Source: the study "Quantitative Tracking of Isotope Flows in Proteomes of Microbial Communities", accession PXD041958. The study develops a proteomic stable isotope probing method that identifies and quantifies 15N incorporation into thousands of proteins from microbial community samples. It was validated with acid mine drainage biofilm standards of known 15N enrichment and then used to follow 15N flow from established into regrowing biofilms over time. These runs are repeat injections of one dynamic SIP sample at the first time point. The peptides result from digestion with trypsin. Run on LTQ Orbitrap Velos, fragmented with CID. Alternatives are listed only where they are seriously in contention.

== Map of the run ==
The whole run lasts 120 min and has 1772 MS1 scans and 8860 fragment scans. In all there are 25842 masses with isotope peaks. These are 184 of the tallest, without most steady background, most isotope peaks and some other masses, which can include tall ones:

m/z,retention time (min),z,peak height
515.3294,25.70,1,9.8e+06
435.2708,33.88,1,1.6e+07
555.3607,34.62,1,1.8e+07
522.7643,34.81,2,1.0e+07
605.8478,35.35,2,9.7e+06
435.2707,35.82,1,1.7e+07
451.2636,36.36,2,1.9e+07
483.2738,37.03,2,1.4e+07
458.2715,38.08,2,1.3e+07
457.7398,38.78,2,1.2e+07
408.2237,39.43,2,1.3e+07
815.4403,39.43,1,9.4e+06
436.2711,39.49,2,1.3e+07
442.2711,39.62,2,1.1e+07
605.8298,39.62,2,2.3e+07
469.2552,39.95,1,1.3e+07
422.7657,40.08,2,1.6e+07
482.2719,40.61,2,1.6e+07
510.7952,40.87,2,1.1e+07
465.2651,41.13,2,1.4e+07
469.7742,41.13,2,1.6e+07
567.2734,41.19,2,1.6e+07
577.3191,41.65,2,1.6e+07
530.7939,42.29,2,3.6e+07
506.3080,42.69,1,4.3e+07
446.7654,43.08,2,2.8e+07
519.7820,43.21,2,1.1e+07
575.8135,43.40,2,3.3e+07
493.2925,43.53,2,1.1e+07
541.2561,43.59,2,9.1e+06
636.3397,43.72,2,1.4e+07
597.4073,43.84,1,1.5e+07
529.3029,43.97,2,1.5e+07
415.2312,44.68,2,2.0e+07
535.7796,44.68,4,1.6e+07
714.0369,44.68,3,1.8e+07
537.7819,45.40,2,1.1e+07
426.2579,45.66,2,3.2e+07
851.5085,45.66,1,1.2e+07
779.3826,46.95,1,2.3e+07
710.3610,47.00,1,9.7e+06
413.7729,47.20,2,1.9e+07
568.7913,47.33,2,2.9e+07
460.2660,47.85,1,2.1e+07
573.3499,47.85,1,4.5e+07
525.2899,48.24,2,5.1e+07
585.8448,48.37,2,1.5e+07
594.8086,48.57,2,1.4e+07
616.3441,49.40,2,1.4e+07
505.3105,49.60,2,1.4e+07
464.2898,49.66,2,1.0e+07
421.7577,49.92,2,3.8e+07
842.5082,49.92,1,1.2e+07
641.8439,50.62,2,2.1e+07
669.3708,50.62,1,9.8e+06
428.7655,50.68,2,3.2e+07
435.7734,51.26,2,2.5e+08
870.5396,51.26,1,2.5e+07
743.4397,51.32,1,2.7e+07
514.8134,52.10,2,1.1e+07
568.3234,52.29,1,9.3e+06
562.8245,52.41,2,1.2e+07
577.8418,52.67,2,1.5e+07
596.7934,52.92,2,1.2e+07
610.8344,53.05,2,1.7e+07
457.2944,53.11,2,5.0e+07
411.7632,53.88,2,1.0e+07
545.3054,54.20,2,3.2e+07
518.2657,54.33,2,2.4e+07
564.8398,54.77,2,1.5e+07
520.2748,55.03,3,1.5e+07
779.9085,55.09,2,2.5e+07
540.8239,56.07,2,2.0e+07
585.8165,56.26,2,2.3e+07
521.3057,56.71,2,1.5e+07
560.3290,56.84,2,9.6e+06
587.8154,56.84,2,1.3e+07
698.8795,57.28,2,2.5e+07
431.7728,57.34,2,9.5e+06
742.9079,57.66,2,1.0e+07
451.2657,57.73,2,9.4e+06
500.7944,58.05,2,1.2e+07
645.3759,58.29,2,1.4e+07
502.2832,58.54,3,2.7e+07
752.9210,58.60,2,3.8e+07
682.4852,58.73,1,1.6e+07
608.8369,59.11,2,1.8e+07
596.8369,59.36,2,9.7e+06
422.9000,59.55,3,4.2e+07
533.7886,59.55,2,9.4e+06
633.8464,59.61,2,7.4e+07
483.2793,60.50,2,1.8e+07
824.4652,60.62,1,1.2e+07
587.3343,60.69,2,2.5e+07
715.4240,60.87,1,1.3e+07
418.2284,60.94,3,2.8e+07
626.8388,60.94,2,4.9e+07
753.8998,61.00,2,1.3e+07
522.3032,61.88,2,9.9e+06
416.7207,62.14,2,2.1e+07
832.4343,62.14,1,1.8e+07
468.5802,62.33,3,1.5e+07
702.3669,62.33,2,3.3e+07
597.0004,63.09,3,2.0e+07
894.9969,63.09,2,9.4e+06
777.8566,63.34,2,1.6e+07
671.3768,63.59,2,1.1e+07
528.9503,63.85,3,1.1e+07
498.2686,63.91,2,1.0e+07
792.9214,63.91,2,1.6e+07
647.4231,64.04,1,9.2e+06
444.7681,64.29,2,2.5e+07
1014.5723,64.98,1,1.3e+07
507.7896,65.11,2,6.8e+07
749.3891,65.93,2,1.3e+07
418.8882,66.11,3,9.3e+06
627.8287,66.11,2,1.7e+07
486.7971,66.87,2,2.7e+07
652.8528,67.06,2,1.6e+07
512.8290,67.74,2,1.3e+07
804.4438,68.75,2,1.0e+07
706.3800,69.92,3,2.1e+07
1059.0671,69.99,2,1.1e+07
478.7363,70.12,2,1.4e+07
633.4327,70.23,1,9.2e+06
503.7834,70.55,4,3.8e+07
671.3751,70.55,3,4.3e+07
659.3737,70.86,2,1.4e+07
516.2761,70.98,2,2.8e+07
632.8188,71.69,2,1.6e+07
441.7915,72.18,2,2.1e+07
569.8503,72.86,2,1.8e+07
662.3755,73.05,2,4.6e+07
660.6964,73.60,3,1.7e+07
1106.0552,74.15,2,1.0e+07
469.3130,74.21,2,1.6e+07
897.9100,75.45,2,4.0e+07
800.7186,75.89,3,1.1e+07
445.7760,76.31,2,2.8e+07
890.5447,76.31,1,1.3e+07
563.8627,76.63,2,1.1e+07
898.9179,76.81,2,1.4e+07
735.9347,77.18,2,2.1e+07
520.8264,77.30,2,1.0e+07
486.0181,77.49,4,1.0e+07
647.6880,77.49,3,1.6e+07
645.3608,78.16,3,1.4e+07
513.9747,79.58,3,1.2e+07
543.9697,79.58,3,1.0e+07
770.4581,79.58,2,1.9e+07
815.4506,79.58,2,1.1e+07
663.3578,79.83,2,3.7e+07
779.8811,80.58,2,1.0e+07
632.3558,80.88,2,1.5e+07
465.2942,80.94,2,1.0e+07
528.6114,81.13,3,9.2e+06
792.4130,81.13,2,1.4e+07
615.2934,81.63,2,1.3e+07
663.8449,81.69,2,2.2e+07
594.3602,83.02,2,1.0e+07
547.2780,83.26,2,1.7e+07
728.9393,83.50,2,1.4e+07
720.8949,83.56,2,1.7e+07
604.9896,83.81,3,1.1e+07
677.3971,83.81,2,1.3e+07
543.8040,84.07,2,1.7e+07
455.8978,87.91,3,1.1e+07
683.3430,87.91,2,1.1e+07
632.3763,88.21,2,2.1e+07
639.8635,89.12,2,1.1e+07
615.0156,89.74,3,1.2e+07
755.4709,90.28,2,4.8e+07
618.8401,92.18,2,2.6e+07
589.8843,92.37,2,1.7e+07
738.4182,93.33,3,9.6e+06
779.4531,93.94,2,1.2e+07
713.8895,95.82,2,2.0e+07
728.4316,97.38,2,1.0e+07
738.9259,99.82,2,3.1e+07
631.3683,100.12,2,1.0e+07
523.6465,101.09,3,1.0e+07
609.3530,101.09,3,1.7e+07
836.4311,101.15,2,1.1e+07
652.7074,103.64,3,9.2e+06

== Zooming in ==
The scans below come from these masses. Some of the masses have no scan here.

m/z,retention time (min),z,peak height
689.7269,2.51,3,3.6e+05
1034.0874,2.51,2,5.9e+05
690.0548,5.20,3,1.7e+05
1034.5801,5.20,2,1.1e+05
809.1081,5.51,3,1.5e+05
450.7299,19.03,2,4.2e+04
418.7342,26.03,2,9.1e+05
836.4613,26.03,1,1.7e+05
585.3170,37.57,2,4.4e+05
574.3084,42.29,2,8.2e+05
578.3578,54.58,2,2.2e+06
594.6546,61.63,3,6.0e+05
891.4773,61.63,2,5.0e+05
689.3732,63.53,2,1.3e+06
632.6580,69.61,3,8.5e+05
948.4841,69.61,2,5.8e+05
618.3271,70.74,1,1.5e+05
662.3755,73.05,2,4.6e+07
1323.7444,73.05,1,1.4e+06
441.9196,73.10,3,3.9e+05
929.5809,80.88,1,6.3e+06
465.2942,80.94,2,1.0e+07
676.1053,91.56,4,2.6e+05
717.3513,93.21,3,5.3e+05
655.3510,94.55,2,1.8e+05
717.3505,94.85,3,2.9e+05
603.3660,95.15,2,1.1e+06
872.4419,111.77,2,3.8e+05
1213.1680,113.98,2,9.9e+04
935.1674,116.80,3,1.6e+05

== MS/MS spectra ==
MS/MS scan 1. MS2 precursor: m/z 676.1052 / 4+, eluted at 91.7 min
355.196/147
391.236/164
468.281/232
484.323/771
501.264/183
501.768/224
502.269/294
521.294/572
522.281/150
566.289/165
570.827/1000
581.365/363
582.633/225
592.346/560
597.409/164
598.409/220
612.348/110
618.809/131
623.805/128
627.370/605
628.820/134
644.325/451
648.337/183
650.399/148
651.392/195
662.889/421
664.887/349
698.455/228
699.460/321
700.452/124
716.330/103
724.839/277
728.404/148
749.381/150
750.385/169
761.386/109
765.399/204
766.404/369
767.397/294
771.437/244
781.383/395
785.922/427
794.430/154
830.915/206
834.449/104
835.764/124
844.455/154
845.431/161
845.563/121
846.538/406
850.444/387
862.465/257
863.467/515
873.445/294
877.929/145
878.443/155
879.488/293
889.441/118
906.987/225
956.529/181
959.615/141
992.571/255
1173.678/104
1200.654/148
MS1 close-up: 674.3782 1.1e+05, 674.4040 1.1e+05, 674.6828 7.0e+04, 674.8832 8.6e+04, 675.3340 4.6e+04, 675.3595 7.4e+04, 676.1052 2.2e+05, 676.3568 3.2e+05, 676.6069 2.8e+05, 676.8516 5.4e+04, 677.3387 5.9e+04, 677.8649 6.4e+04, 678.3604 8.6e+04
Annotation: b9(2+) at 501.768; y9(2+) at 521.294; b10(2+) at 566.289; y10(2+) at 570.827; b11(2+) at 623.805; y11(2+) at 627.370; b17(3+) at 644.325; y12(2+) at 662.889; b13-NH3(2+) at 716.330; b13(2+) at 724.839; y13(2+) at 728.404; b7 at 761.386; y7 at 771.437; b14(2+) at 781.383; y14(2+) at 785.922; b15(2+) at 830.915; y15(2+) at 850.444; b8 at 889.441; y16(2+) at 906.987
Best match: KMETSLAQLEDMALVNRPDLLSAR (probable)

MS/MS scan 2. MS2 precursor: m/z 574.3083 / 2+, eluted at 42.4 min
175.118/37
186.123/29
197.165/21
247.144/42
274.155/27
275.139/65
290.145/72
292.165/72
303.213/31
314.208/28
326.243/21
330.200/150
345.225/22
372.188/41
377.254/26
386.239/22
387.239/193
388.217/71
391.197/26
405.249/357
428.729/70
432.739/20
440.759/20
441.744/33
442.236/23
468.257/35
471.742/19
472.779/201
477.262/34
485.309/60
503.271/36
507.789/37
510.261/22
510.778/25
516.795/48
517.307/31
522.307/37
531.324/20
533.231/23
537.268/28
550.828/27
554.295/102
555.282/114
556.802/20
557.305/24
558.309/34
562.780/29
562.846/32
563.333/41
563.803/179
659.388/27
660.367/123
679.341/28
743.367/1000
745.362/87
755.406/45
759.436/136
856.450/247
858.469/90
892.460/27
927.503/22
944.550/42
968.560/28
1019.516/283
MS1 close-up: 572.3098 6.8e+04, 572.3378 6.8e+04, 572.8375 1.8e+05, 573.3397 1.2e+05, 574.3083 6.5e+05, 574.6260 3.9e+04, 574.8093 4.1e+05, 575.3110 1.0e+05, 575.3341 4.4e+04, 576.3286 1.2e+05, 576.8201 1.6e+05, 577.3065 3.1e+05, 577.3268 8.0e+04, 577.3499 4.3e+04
Annotation: b2-H2O at 274.155; b2-NH3 at 275.139; y2 at 290.145; b2 at 292.165; y6(2+) at 372.188; a3 at 377.254; b3-H2O at 387.239; b3 at 405.249; y7(2+) at 428.729; b8(2+) at 507.789; y8(2+) at 510.261; y4 at 533.231; y6 at 743.367; y7 at 856.450; b7 at 858.469; y8 at 1019.516
Best match: KYIPIQDRD (confident)

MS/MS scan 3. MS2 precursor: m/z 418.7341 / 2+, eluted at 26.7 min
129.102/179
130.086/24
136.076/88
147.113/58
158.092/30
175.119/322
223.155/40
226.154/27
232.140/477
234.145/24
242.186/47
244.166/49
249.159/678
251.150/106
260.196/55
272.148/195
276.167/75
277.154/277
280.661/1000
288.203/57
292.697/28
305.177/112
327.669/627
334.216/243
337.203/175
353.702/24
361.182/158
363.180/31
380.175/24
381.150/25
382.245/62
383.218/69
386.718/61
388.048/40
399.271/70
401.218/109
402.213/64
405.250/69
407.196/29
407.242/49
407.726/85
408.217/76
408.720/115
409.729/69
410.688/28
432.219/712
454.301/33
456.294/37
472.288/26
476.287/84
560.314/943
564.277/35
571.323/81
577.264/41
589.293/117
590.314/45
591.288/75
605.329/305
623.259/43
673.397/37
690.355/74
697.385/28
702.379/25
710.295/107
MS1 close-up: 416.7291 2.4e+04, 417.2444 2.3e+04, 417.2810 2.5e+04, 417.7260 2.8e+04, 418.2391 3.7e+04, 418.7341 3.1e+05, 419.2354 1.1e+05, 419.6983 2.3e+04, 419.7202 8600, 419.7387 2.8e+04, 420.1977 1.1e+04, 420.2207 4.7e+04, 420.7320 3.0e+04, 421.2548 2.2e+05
Annotation: imm Y at 136.076; y1-NH3 at 158.092; y1 at 175.119; y2 at 232.140; LK internal at 242.186; a2 at 249.159; y5-NH3(2+) at 272.148; b2 at 277.154; y5(2+) at 280.661; y6(2+) at 337.203; y3 at 361.182; b3 at 405.250; prec-H2O(2+) at 409.729; y4 at 432.219; b4 at 476.287; y5 at 560.314; b5 at 605.329; y6 at 673.397
Best match: YLKAQ[Deamidated]GR (confident)

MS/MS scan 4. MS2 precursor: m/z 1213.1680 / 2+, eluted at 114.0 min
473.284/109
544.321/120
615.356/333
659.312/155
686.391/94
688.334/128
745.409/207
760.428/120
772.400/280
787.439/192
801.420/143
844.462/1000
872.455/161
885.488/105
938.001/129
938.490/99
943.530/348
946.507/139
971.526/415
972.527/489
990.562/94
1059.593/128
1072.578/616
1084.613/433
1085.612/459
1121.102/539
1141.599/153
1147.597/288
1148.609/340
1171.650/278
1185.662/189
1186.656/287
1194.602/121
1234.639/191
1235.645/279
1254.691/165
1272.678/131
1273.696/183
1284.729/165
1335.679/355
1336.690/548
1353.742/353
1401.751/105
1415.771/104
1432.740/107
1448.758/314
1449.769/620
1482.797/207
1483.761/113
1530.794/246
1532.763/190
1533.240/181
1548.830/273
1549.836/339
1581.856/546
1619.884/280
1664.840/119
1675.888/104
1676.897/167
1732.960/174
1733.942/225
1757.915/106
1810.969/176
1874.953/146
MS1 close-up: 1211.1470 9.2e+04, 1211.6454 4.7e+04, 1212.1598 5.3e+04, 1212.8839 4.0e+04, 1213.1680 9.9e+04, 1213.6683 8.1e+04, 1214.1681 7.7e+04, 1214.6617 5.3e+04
Annotation: y4 at 473.284; y5 at 544.321; y6 at 615.356; y7 at 686.391; y8 at 787.439; y9 at 844.462; y10 at 943.530; y11 at 1072.578; y23(2+) at 1121.102; b12 at 1141.599; y24-H2O(2+) at 1147.597; y12 at 1171.650; b13 at 1254.691; y13 at 1284.729; b14 at 1353.742; y14 at 1415.771; b15 at 1482.797; y15 at 1530.794; b16 at 1581.856; y18 at 1757.915; b19 at 1810.969
Best match: IAPLVSSGGLDMLVEVGTAAAAINR (probable)

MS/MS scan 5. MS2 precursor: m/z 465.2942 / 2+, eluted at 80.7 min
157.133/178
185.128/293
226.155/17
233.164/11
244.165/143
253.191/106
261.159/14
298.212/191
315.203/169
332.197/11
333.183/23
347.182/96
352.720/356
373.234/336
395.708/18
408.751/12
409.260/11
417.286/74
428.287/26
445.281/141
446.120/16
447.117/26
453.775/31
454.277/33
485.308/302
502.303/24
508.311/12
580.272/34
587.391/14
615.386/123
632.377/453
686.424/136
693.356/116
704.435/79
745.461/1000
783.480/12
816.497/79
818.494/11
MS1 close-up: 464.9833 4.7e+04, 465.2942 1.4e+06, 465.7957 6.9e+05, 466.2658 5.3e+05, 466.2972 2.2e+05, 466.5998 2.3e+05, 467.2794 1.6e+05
Annotation: a2 at 157.133; b2 at 185.128; y2-H2O at 226.155; LF-CO internal at 233.164; y2 at 244.165; LF internal at 261.159; b3 at 298.212; y3 at 315.203; ALF internal at 332.197; y7(2+) at 373.234; y8(2+) at 408.751; a4 at 417.286; y4 at 428.287; b4 at 445.281; y5 at 485.308; b5 at 502.303; a6 at 587.391; b6 at 615.386; y6 at 632.377; b7 at 686.424; y7 at 745.461; b8 at 783.480; y8 at 816.497
Best match: LALFGLAPK (confident)

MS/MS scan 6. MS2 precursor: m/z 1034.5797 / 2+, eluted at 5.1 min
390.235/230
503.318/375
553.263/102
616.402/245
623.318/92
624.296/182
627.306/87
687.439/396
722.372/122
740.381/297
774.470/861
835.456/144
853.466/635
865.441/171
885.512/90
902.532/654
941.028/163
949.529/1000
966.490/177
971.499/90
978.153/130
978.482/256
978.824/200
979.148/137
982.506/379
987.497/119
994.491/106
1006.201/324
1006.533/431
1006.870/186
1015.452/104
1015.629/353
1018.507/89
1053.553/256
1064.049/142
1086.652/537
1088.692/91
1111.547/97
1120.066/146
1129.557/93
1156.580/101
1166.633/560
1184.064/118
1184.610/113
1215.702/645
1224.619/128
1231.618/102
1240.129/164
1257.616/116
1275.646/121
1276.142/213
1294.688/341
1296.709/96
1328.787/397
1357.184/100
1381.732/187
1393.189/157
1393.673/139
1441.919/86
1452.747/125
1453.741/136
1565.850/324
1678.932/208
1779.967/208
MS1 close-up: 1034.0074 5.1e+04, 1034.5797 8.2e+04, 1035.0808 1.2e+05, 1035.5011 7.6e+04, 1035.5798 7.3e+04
Annotation: y4 at 390.235; y5 at 503.318; y6 at 616.402; b6 at 627.306; y7 at 687.439; b7-H2O at 722.372; b7 at 740.381; y8 at 774.470; b8-H2O at 835.456; b8 at 853.466; y9-NH3 at 885.512; y9 at 902.532; y18-NH3(2+) at 941.028; y18(2+) at 949.529; b9 at 982.506; y10 at 1015.629; b10 at 1053.553; y11 at 1086.652; b11 at 1166.633; y12 at 1215.702; b12 at 1294.688; y13 at 1328.787; b13 at 1381.732; b14 at 1452.747; b14 isotope at 1453.741; b15 at 1565.850; b16 at 1678.932; b17 at 1779.967
Best match: GIPQ[Deamidated]ETLIEALQSAILTAAK (probable)

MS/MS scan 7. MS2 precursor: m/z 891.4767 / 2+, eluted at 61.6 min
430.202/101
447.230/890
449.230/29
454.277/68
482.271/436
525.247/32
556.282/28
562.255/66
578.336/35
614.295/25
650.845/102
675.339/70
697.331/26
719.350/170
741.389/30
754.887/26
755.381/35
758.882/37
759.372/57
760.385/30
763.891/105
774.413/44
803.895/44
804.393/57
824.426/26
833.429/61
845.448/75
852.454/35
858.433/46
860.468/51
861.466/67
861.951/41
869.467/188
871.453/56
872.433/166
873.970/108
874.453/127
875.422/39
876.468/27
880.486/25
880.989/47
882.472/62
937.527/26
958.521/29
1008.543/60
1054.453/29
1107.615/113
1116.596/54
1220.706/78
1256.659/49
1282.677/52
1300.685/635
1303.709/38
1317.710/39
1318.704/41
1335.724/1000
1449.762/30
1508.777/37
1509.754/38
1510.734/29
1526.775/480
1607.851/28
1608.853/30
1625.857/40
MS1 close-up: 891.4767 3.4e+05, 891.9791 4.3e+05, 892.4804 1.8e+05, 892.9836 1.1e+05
Annotation: y4-NH3 at 430.202; y4 at 447.230; a4 at 454.277; b4 at 482.271; y5 at 562.255; y13(2+) at 650.845; y6 at 675.339; y15-H2O(2+) at 754.887; y15-NH3(2+) at 755.381; y15(2+) at 763.891; y7 at 774.413; b8 at 824.426; y16-NH3(2+) at 833.429; y8 at 845.448; prec-H2O(2+) at 882.472; y9 at 958.521; b10 at 1008.543; b11 at 1107.615; y11 at 1116.596; b12 at 1220.706; y13-H2O at 1282.677; y13 at 1300.685; b13-H2O at 1317.710; b13-NH3 at 1318.704; b13 at 1335.724; b14 at 1449.762; y15-H2O at 1508.777; y15-NH3 at 1509.754; y15 at 1526.775; b16 at 1607.851; b16 isotope at 1608.853
Best match: VRPEPSGTLAVLDNTGR (confident)

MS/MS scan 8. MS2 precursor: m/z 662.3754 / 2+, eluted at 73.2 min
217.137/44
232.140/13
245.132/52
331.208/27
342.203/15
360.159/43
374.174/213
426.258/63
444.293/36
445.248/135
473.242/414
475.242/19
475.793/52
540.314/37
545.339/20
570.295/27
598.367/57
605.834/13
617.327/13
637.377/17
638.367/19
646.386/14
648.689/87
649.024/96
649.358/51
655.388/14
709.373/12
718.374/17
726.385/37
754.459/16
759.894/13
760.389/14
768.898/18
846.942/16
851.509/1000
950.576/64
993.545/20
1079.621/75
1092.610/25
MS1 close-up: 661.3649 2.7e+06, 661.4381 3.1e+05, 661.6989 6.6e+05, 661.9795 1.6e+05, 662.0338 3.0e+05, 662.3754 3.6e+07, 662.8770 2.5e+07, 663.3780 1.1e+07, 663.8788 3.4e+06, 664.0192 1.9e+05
Annotation: a2 at 217.137; y2 at 232.140; b2 at 245.132; y3 at 331.208; MEV internal at 360.159; b3 at 374.174; y9(2+) at 426.258; y4 at 444.293; a4 at 445.248; b4 at 473.242; y10(2+) at 475.793; y11(2+) at 540.314; b5 at 570.295; y6 at 598.367; y12(2+) at 605.834; y7-NH3 at 638.367; y7 at 655.388; b7 at 726.385; y8 at 754.459; y9 at 851.509; y10 at 950.576; b10 at 993.545; y11 at 1079.621; b11 at 1092.610
Best match: IMEVPVGPGLVGR (confident)

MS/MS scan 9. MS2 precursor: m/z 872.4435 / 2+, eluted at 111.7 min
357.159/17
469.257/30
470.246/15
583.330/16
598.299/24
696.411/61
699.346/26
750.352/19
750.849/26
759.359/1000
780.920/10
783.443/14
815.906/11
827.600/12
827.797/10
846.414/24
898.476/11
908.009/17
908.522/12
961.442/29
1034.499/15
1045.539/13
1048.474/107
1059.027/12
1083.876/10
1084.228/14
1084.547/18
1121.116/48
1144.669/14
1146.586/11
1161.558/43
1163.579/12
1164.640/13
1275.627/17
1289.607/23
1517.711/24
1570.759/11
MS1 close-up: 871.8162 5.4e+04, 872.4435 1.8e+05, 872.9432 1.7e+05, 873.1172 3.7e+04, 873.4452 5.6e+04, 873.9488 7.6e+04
Annotation: PMQ internal at 357.159; y3 at 469.257; LPMQ internal at 470.246; b5 at 583.330; y4 at 598.299; b6 at 696.411; y5 at 699.346; y12-H2O(2+) at 750.352; y12-NH3(2+) at 750.849; y12(2+) at 759.359; b7 at 783.443; y13(2+) at 815.906; y6 at 846.414; b8 at 898.476; y7 at 961.442; b9 at 1045.539; y8 at 1048.474; b10 at 1146.586; y9 at 1161.558; b11 at 1275.627; y10 at 1289.607; y12 at 1517.711
Best match: LLPMQISDFTEFFR (confident)

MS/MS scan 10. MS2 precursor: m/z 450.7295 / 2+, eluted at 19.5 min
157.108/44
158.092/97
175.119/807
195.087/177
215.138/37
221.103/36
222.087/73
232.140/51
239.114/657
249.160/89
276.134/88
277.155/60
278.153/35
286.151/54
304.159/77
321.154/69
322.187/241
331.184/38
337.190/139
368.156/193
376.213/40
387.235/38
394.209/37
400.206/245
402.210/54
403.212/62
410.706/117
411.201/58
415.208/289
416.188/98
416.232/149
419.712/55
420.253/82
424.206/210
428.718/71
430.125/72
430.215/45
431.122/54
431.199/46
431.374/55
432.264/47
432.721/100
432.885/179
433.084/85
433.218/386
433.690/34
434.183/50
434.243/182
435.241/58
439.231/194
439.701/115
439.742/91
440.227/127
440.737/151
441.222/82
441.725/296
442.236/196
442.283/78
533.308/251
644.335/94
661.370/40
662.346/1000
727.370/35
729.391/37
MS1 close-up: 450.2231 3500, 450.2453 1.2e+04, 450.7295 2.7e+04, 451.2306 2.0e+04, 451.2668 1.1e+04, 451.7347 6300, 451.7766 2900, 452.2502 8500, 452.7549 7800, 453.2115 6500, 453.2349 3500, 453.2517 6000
Annotation: y1-H2O at 157.108; y1-NH3 at 158.092; y1 at 175.119; b2-H2O at 221.103; y2 at 232.140; b2 at 239.114; b3 at 368.156; y7(2+) at 400.206; prec-H2O(2+) at 441.725; y5 at 533.308; y6-H2O at 644.335; y6 at 662.346
Best match: THETTVGR (confident)

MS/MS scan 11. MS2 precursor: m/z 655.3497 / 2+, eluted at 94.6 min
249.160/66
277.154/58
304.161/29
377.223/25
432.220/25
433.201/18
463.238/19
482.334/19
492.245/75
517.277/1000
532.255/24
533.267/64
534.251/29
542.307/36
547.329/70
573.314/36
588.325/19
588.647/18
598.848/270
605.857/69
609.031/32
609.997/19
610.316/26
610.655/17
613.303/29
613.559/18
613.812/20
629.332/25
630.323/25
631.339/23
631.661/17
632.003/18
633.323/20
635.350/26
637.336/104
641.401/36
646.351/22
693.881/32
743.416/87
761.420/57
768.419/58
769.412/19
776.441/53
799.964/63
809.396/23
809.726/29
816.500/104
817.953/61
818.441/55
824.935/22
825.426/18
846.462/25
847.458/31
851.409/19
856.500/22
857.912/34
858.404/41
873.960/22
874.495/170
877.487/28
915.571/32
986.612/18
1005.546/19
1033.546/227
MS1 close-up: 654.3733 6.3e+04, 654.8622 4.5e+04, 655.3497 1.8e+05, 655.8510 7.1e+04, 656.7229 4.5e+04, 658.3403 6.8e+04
Annotation: y2 at 304.161; y3 at 432.220; b4 at 463.238; b5-H2O at 532.255; y4 at 533.267; y5-NH3 at 629.332; y5 at 646.351; b7 at 776.441; y7 at 846.462; y7 isotope at 847.458; b8 at 877.487; b9 at 1005.546
Best match: AFMLSLLTQER selected as M+1 (possible)

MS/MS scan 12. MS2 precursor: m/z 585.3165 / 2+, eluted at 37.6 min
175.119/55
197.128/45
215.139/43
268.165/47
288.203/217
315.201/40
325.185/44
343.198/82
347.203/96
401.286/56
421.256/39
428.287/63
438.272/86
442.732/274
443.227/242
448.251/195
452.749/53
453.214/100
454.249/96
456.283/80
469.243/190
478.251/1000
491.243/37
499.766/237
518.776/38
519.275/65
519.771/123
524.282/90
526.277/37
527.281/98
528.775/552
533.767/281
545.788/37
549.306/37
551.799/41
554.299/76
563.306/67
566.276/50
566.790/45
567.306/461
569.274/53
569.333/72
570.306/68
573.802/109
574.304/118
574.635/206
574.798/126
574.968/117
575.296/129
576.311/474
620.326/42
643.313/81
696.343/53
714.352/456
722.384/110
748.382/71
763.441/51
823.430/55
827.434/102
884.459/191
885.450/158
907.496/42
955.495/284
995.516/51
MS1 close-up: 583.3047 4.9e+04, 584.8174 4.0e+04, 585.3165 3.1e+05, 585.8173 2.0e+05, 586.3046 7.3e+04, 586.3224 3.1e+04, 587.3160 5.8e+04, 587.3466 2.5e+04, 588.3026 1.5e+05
Annotation: y1 at 175.119; b2-H2O at 197.128; b2 at 215.139; b3-H2O at 268.165; a4 at 315.201; b4-H2O at 325.185; b4 at 343.198; y3 at 347.203; a5 at 428.287; b5-H2O at 438.272; y8(2+) at 442.732; y4 at 448.251; b5 at 456.283; y9-H2O(2+) at 469.243; y9(2+) at 478.251; y10-H2O(2+) at 519.771; y10(2+) at 528.775; prec-H2O(2+) at 576.311; y6-H2O at 696.343; y6 at 714.352; b7 at 722.384; b8 at 823.430; y7 at 827.434; y8 at 884.459; y9 at 955.495; b10 at 995.516
Best match: ITAGLEHTTAR (confident)

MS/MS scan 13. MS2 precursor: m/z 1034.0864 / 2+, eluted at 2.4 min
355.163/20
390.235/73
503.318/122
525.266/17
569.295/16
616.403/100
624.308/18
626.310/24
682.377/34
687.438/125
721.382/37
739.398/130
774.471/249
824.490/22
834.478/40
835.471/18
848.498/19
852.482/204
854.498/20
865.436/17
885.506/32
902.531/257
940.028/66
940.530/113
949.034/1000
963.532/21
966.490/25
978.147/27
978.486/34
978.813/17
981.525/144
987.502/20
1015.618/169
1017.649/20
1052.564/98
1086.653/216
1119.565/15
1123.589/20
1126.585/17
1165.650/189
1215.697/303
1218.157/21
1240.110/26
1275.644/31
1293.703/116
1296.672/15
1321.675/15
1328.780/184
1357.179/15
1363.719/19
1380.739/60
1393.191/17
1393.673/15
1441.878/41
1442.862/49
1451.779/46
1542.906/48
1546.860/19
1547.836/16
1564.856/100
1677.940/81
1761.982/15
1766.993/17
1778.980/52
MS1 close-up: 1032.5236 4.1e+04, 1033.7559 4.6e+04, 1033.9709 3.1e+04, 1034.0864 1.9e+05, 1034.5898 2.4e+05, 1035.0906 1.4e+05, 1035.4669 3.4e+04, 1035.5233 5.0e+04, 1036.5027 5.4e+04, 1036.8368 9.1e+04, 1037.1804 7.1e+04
Relative to scan 6, the neutral mass is about 0.99 Da lighter. Shared peaks include scan 6's y6, y7, y8, y9, y10, y11, y12 and y13. Shifted by that mass: that scan's b6 to 626.310, b7 to 739.398, b8 to 852.482, b9 to 981.525, b10 to 1052.564.
Annotation: PQE internal at 355.163; y4 at 390.235; y5 at 503.318; b5 at 525.266; PQETL internal at 569.295; y6 at 616.403; b6 at 626.310; PQETLI internal at 682.377; y7 at 687.438; b7-H2O at 721.382; b7 at 739.398; y8 at 774.471; a8 at 824.490; b8-H2O at 834.478; b8 at 852.482; y9-NH3 at 885.506; y9 at 902.531; y18-H2O(2+) at 940.028; y18-NH3(2+) at 940.530; y18(2+) at 949.034; b9 at 981.525; y10 at 1015.618; b10 at 1052.564; y11 at 1086.653; b11 at 1165.650; y12 at 1215.697; b12 at 1293.703; y13 at 1328.780; b13-NH3 at 1363.719; b13 at 1380.739; b14 at 1451.779; y15 at 1542.906; b15-H2O at 1546.860; b15-NH3 at 1547.836; b15 at 1564.856; b16 at 1677.940; b17 at 1778.980
Best match: GIPQETLIEALQSAILTAAK (confident)

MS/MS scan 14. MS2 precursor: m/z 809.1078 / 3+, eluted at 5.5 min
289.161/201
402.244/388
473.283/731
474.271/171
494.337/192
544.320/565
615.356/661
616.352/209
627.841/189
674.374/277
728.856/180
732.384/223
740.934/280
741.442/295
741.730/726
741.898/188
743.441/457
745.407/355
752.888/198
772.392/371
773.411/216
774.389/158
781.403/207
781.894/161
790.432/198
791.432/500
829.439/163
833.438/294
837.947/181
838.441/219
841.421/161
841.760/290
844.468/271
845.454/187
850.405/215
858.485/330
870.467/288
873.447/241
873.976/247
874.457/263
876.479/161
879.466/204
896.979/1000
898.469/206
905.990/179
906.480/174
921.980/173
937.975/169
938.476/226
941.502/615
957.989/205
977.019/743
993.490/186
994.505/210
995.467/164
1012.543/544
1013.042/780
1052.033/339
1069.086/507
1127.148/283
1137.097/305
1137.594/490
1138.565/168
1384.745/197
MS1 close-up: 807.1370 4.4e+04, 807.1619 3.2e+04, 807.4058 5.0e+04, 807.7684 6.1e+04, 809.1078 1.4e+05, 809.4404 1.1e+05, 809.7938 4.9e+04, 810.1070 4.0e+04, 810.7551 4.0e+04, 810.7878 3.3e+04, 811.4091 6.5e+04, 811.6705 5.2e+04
Same neutral mass as scan 4, in a different charge state, but 108 min earlier. Shared peaks include scan 4's y4, y5, y6 and y9.
Annotation: y2 at 289.161; y3 at 402.244; y4 at 473.283; b5 at 494.337; y5 at 544.320; y6 at 615.356; y9 at 844.468; y18-H2O(2+) at 870.467; y18(2+) at 879.466; y20-NH3(2+) at 957.989
Best match: IAPLVSSGGLDMLVEVGTAAAAINR (probable)

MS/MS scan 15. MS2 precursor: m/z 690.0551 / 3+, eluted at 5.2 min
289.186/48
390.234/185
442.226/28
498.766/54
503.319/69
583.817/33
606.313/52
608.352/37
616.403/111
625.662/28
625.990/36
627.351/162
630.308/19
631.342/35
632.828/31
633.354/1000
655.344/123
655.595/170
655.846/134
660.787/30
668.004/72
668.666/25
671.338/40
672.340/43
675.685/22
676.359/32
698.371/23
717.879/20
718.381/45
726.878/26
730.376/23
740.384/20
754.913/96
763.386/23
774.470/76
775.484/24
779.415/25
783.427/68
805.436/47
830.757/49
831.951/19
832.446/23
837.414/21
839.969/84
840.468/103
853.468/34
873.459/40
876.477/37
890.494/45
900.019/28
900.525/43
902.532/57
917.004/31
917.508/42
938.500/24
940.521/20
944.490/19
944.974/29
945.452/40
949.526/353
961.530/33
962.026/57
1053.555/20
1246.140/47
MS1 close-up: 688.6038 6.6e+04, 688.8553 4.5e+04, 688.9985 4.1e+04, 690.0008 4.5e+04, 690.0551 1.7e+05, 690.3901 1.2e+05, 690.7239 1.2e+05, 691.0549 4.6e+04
Same neutral mass as scan 6, at another charge and at about the same time. The peaks in common include that scan's b8, b10, y4, y5, y6, y8, y9 and y18(2+).
Annotation: y3 at 289.186; y4 at 390.234; EALQ internal at 442.226; y5 at 503.319; y12(2+) at 608.352; y6 at 616.403; y18(3+) at 633.354; b7 at 740.384; y8 at 774.470; b8 at 853.468; y9 at 902.532; y18-H2O(2+) at 940.521; y18(2+) at 949.526; b10 at 1053.555
Best match: GIPQ[Deamidated]ETLIEALQSAILTAAK (probable)

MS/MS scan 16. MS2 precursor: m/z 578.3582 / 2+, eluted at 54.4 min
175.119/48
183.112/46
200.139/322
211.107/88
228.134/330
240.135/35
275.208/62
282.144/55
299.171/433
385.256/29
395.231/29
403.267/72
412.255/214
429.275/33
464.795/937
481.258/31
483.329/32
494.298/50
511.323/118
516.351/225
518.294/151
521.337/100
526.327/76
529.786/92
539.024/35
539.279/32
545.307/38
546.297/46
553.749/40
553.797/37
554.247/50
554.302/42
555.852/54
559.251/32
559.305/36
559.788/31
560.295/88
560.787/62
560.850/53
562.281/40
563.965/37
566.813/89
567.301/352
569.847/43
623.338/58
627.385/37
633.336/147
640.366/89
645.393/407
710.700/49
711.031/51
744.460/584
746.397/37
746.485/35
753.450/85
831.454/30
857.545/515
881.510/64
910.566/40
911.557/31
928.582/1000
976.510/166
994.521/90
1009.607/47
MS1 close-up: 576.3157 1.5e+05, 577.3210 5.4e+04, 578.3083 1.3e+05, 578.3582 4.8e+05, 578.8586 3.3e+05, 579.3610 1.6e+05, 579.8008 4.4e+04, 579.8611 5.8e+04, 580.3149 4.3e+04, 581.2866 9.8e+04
Annotation: a2 at 200.139; b2-NH3 at 211.107; b2 at 228.134; y2 at 275.208; b3-NH3 at 282.144; b3 at 299.171; y3-H2O at 385.256; b4-NH3 at 395.231; y3 at 403.267; b4 at 412.255; y7(2+) at 429.275; y8(2+) at 464.795; a5 at 483.329; b5-NH3 at 494.298; b5 at 511.323; y4 at 516.351; y9(2+) at 521.337; prec-NH3(2+) at 569.847; b6-NH3 at 623.338; y5-H2O at 627.385; b6 at 640.366; y5 at 645.393; y6 at 744.460; b7 at 753.450; y7 at 857.545; b8 at 881.510; y8-H2O at 910.566; y8-NH3 at 911.557; y8 at 928.582; b9 at 1009.607
Best match: NIALVEIQKK (confident)

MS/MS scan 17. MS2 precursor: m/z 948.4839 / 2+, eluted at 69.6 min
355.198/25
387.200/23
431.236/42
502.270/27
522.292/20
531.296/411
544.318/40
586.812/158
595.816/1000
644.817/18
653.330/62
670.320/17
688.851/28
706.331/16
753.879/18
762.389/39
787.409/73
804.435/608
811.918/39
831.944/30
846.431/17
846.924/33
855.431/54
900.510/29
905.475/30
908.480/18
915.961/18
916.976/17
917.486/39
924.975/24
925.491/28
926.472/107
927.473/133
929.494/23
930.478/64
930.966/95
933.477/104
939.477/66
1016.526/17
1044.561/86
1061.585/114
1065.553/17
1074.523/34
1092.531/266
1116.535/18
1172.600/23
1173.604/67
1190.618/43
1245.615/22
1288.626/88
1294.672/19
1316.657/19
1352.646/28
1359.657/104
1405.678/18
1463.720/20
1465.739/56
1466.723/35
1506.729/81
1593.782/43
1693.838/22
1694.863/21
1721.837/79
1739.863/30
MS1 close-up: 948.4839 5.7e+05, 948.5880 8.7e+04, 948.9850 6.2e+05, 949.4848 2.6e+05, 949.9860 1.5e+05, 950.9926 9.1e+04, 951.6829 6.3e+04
Annotation: b4-H2O at 355.198; ETR internal at 387.200; y4 at 431.236; b5-H2O at 502.270; y9-H2O(2+) at 522.292; y9(2+) at 531.296; y5 at 544.318; y10-H2O(2+) at 586.812; y10(2+) at 595.816; y11-NH3(2+) at 644.817; y11(2+) at 653.330; y12(2+) at 688.851; b7 at 706.331; y13-NH3(2+) at 753.879; y13(2+) at 762.389; y7-NH3 at 787.409; y7 at 804.435; y14(2+) at 811.918; y15-H2O(2+) at 846.431; y15-NH3(2+) at 846.924; y15(2+) at 855.431; prec-H2O(2+) at 939.477; y9-NH3 at 1044.561; y9 at 1061.585; b10-H2O at 1074.523; b10 at 1092.531; y10-NH3 at 1173.604; y10 at 1190.618; y11-NH3 at 1288.626; b12 at 1352.646; y12-NH3 at 1359.657; b13 at 1465.739; y13-NH3 at 1506.729; b14 at 1593.782; b16 at 1721.837
Best match: SVSVFADETRPYLQGAR (confident)

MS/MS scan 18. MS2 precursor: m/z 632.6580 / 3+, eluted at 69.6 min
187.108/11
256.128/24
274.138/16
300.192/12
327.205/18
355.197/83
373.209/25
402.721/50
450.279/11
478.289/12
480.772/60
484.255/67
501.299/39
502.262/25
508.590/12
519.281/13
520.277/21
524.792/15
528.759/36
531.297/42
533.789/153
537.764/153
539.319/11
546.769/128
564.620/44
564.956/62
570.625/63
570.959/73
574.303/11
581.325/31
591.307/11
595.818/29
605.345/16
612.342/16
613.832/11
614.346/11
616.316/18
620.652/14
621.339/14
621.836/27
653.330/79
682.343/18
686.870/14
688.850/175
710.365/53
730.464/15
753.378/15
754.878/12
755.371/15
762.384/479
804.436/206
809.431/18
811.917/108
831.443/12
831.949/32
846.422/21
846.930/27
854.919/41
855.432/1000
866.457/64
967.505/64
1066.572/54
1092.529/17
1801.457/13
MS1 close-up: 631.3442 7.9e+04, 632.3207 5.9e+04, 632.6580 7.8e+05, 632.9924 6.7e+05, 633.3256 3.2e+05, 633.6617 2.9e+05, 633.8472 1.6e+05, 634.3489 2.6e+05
Same neutral mass as scan 17, in a different charge state and at about the same time. Shared peaks include that scan's y7, y9(2+), y10(2+), y11(2+), y12(2+), y13(2+), y14(2+) and y15(2+).
Annotation: b2 at 187.108; b3-H2O at 256.128; b3 at 274.138; b4-H2O at 355.197; b4 at 373.209; y7(2+) at 402.721; y8(2+) at 480.772; b5-H2O at 502.262; b5 at 520.277; y9(2+) at 531.297; b10-H2O(2+) at 537.764; b10(2+) at 546.769; y15(3+) at 570.625; y15(3+) isotope at 570.959; y10(2+) at 595.818; y11(2+) at 653.330; y12(2+) at 688.850; y13-H2O(2+) at 753.378; y13(2+) at 762.384; y7 at 804.436; y14(2+) at 811.917; y15-H2O(2+) at 846.422; y15-H2O(2+) isotope at 846.930; y15(2+) at 855.432; b10 at 1092.529
Best match: SVSVFADETRPYLQGAR (confident)

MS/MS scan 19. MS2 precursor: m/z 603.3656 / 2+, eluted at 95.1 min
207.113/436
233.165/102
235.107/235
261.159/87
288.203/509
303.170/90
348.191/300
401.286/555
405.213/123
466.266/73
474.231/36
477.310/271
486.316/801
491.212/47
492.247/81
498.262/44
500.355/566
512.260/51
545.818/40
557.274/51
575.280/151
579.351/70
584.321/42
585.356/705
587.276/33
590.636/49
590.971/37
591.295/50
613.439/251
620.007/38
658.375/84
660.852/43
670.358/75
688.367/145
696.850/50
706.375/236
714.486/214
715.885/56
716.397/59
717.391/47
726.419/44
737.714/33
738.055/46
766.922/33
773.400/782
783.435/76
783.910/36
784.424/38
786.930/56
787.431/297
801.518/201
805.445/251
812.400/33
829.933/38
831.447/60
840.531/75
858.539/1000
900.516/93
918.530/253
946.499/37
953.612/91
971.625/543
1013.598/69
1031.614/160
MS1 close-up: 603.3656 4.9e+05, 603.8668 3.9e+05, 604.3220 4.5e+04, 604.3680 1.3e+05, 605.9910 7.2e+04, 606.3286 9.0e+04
Annotation: a2 at 207.113; FI-CO internal at 233.165; b2 at 235.107; FI internal at 261.159; y2 at 288.203; b3 at 348.191; y3 at 401.286; b4 at 405.213; b5-H2O at 474.231; y9-H2O(2+) at 477.310; y9(2+) at 486.316; b5 at 492.247; y4 at 500.355; b6-H2O at 575.280; y5 at 613.439; b7-H2O at 688.367; b7 at 706.375; y6 at 714.486; b8-H2O at 787.431; y7 at 801.518; b8 at 805.445; y8-H2O at 840.531; y8 at 858.539; b9-H2O at 900.516; b9 at 918.530; y9-H2O at 953.612; y9 at 971.625; b10-H2O at 1013.598; b10 at 1031.614
Best match: SFIGSTLVLLR (confident)

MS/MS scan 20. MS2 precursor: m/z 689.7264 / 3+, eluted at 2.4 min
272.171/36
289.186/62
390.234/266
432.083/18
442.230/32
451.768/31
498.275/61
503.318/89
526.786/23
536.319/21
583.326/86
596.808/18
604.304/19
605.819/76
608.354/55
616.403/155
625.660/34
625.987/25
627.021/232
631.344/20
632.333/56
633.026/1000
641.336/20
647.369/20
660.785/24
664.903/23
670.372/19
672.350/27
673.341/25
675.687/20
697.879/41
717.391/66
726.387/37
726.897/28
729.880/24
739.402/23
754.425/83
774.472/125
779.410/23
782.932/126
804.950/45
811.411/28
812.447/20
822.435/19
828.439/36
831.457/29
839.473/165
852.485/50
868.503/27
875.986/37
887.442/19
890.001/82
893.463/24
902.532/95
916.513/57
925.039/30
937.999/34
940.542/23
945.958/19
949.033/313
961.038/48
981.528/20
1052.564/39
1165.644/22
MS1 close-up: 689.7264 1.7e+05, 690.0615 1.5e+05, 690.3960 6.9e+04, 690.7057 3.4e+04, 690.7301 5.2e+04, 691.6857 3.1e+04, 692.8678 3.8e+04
Same neutral mass as scan 13, in a different charge state and at about the same time. Shared peaks include that scan's b10, b11, y4, y5, y6, y8, y9 and y18(2+).
Annotation: y3 at 289.186; y4 at 390.234; EALQ internal at 442.230; y9(2+) at 451.768; y5 at 503.318; y12(2+) at 608.354; y6 at 616.403; y18(3+) at 633.026; y13(2+) at 664.903; b7 at 739.402; y8 at 774.472; b8 at 852.485; y9 at 902.532; y18(2+) at 949.033; b9 at 981.528; b10 at 1052.564; b11 at 1165.644
Best match: GIPQETLIEALQSAILTAAK (confident)

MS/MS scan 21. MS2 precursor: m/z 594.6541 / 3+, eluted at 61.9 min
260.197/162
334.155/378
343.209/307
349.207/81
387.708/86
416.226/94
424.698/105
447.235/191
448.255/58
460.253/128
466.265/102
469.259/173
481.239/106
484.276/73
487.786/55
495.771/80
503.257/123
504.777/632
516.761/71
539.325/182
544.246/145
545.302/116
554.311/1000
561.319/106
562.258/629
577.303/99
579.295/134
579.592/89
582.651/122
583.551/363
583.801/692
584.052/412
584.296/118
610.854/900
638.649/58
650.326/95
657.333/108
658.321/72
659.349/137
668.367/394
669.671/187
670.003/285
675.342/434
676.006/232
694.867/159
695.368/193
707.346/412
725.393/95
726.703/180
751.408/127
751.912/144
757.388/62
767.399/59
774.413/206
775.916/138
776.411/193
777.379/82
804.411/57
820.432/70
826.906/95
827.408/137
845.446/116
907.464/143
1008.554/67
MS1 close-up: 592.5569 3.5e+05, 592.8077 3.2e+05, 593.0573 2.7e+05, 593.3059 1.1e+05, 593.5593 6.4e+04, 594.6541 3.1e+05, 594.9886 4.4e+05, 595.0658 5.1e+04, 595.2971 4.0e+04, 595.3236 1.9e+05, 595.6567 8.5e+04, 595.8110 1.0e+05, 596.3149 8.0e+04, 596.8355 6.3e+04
Same neutral mass as scan 7, at another charge and at about the same time. The peaks in common include scan 7's b10, y4, y5, y6, y7 and y8.
Annotation: y7(2+) at 387.708; y4 at 447.235; b9-H2O(2+) at 460.253; b9(2+) at 469.259; b10-H2O(2+) at 495.771; b10(2+) at 504.777; y5-H2O at 544.246; b11-H2O(2+) at 545.302; b11(2+) at 554.311; b5-H2O at 561.319; y5 at 562.258; b12(2+) at 610.854; y6-H2O at 657.333; y6-NH3 at 658.321; b13(2+) at 668.367; y6 at 675.342; b14(2+) at 725.393; y7-NH3 at 757.388; b15-NH3(2+) at 767.399; y7 at 774.413; b15(2+) at 775.916; b15(2+) isotope at 776.411; y8 at 845.446; b10 at 1008.554
Best match: VRPEPSGTLAVLDNTGR (confident)

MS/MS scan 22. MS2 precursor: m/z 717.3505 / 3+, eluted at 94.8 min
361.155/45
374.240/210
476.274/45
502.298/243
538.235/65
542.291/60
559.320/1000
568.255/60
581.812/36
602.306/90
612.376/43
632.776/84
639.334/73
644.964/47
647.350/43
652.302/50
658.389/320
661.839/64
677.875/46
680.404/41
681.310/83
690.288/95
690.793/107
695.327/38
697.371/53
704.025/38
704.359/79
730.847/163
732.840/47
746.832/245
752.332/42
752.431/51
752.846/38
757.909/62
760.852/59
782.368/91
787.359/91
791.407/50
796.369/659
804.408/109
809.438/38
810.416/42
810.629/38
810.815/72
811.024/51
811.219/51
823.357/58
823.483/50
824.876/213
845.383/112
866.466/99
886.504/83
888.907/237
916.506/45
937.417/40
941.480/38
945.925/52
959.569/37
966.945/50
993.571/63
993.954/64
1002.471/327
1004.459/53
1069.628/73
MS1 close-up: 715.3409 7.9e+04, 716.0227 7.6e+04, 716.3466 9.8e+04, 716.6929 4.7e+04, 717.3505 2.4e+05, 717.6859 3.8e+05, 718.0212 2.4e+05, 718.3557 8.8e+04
Annotation: y3 at 374.240; y4 at 502.298; y5-NH3 at 542.291; y5 at 559.320; b10(2+) at 568.255; y10(2+) at 581.812; b11(2+) at 632.776; y6 at 658.389; b12(2+) at 690.288; b12(2+) isotope at 690.793; b13(2+) at 746.832; b14-H2O(2+) at 787.359; b14(2+) at 796.369; b15(2+) at 824.876; y8 at 886.504; b16(2+) at 888.907; b17-NH3(2+) at 937.417; b17(2+) at 945.925; b18-NH3(2+) at 993.954; b18(2+) at 1002.471
Best match: IMHGFEAMAFQ[Deamidated]DLVGQNIK (probable)

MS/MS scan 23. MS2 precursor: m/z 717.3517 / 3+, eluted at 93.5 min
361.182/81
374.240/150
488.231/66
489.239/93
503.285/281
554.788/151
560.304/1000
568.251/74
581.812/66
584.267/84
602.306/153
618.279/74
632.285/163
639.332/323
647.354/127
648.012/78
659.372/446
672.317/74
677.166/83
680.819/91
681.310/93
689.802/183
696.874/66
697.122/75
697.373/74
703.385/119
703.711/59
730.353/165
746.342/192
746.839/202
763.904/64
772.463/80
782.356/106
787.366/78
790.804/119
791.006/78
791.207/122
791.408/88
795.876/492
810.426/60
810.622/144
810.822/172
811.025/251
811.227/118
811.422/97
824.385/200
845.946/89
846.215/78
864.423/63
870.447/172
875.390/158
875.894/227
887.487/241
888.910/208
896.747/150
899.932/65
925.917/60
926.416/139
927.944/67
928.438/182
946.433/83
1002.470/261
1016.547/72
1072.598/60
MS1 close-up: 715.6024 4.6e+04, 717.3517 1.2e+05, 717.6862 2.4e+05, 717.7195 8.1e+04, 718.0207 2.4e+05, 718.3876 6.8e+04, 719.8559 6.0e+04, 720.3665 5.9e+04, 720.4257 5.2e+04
The same precursor as scan 22. A modification may sit on another residue here, which would move the fragments between the two sites. Shared peaks include scan 22's b10(2+), b16(2+), b18(2+), y3 and y10(2+).
Annotation: y3 at 374.240; y4 at 503.285; y5 at 560.304; b10(2+) at 568.251; y10(2+) at 581.812; b11(2+) at 632.285; y6 at 659.372; b12(2+) at 689.802; b13(2+) at 746.342; b13(2+) isotope at 746.839; y7 at 772.463; b14-NH3(2+) at 787.366; b14(2+) at 795.876; b15(2+) at 824.385; y8-NH3 at 870.447; y8 at 887.487; b16(2+) at 888.910; b18(2+) at 1002.470
Best match: IMHGFEAMAFQDLVGQ[Deamidated]NIK (likely)

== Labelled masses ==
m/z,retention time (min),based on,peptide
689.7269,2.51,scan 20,GIPQETLIEALQSAILTAAK
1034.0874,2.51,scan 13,GIPQETLIEALQSAILTAAK
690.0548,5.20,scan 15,GIPQ[Deamidated]ETLIEALQSAILTAAK
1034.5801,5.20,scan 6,GIPQ[Deamidated]ETLIEALQSAILTAAK
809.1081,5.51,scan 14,IAPLVSSGGLDMLVEVGTAAAAINR
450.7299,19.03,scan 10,THETTVGR
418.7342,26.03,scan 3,YLKAQ[Deamidated]GR
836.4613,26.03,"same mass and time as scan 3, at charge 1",YLKAQ[Deamidated]GR
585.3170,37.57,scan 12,ITAGLEHTTAR
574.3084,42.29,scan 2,KYIPIQDRD
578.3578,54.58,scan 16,NIALVEIQKK
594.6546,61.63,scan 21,VRPEPSGTLAVLDNTGR
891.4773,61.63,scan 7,VRPEPSGTLAVLDNTGR
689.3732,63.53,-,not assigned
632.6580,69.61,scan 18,SVSVFADETRPYLQGAR
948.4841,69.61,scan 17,SVSVFADETRPYLQGAR
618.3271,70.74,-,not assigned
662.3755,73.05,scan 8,IMEVPVGPGLVGR
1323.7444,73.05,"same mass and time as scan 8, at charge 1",IMEVPVGPGLVGR
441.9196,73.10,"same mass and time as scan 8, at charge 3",IMEVPVGPGLVGR
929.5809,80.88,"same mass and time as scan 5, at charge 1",LALFGLAPK
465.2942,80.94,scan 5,LALFGLAPK
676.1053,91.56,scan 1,KMETSLAQLEDMALVNRPDLLSAR
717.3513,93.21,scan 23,IMHGFEAMAFQDLVGQ[Deamidated]NIK (uncertain)
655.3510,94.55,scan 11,AFMLSLLTQER selected as M+1 (only a guess)
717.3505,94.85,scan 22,IMHGFEAMAFQ[Deamidated]DLVGQNIK
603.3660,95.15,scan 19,SFIGSTLVLLR
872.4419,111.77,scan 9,LLPMQISDFTEFFR
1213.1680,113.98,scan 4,IAPLVSSGGLDMLVEVGTAAAAINR
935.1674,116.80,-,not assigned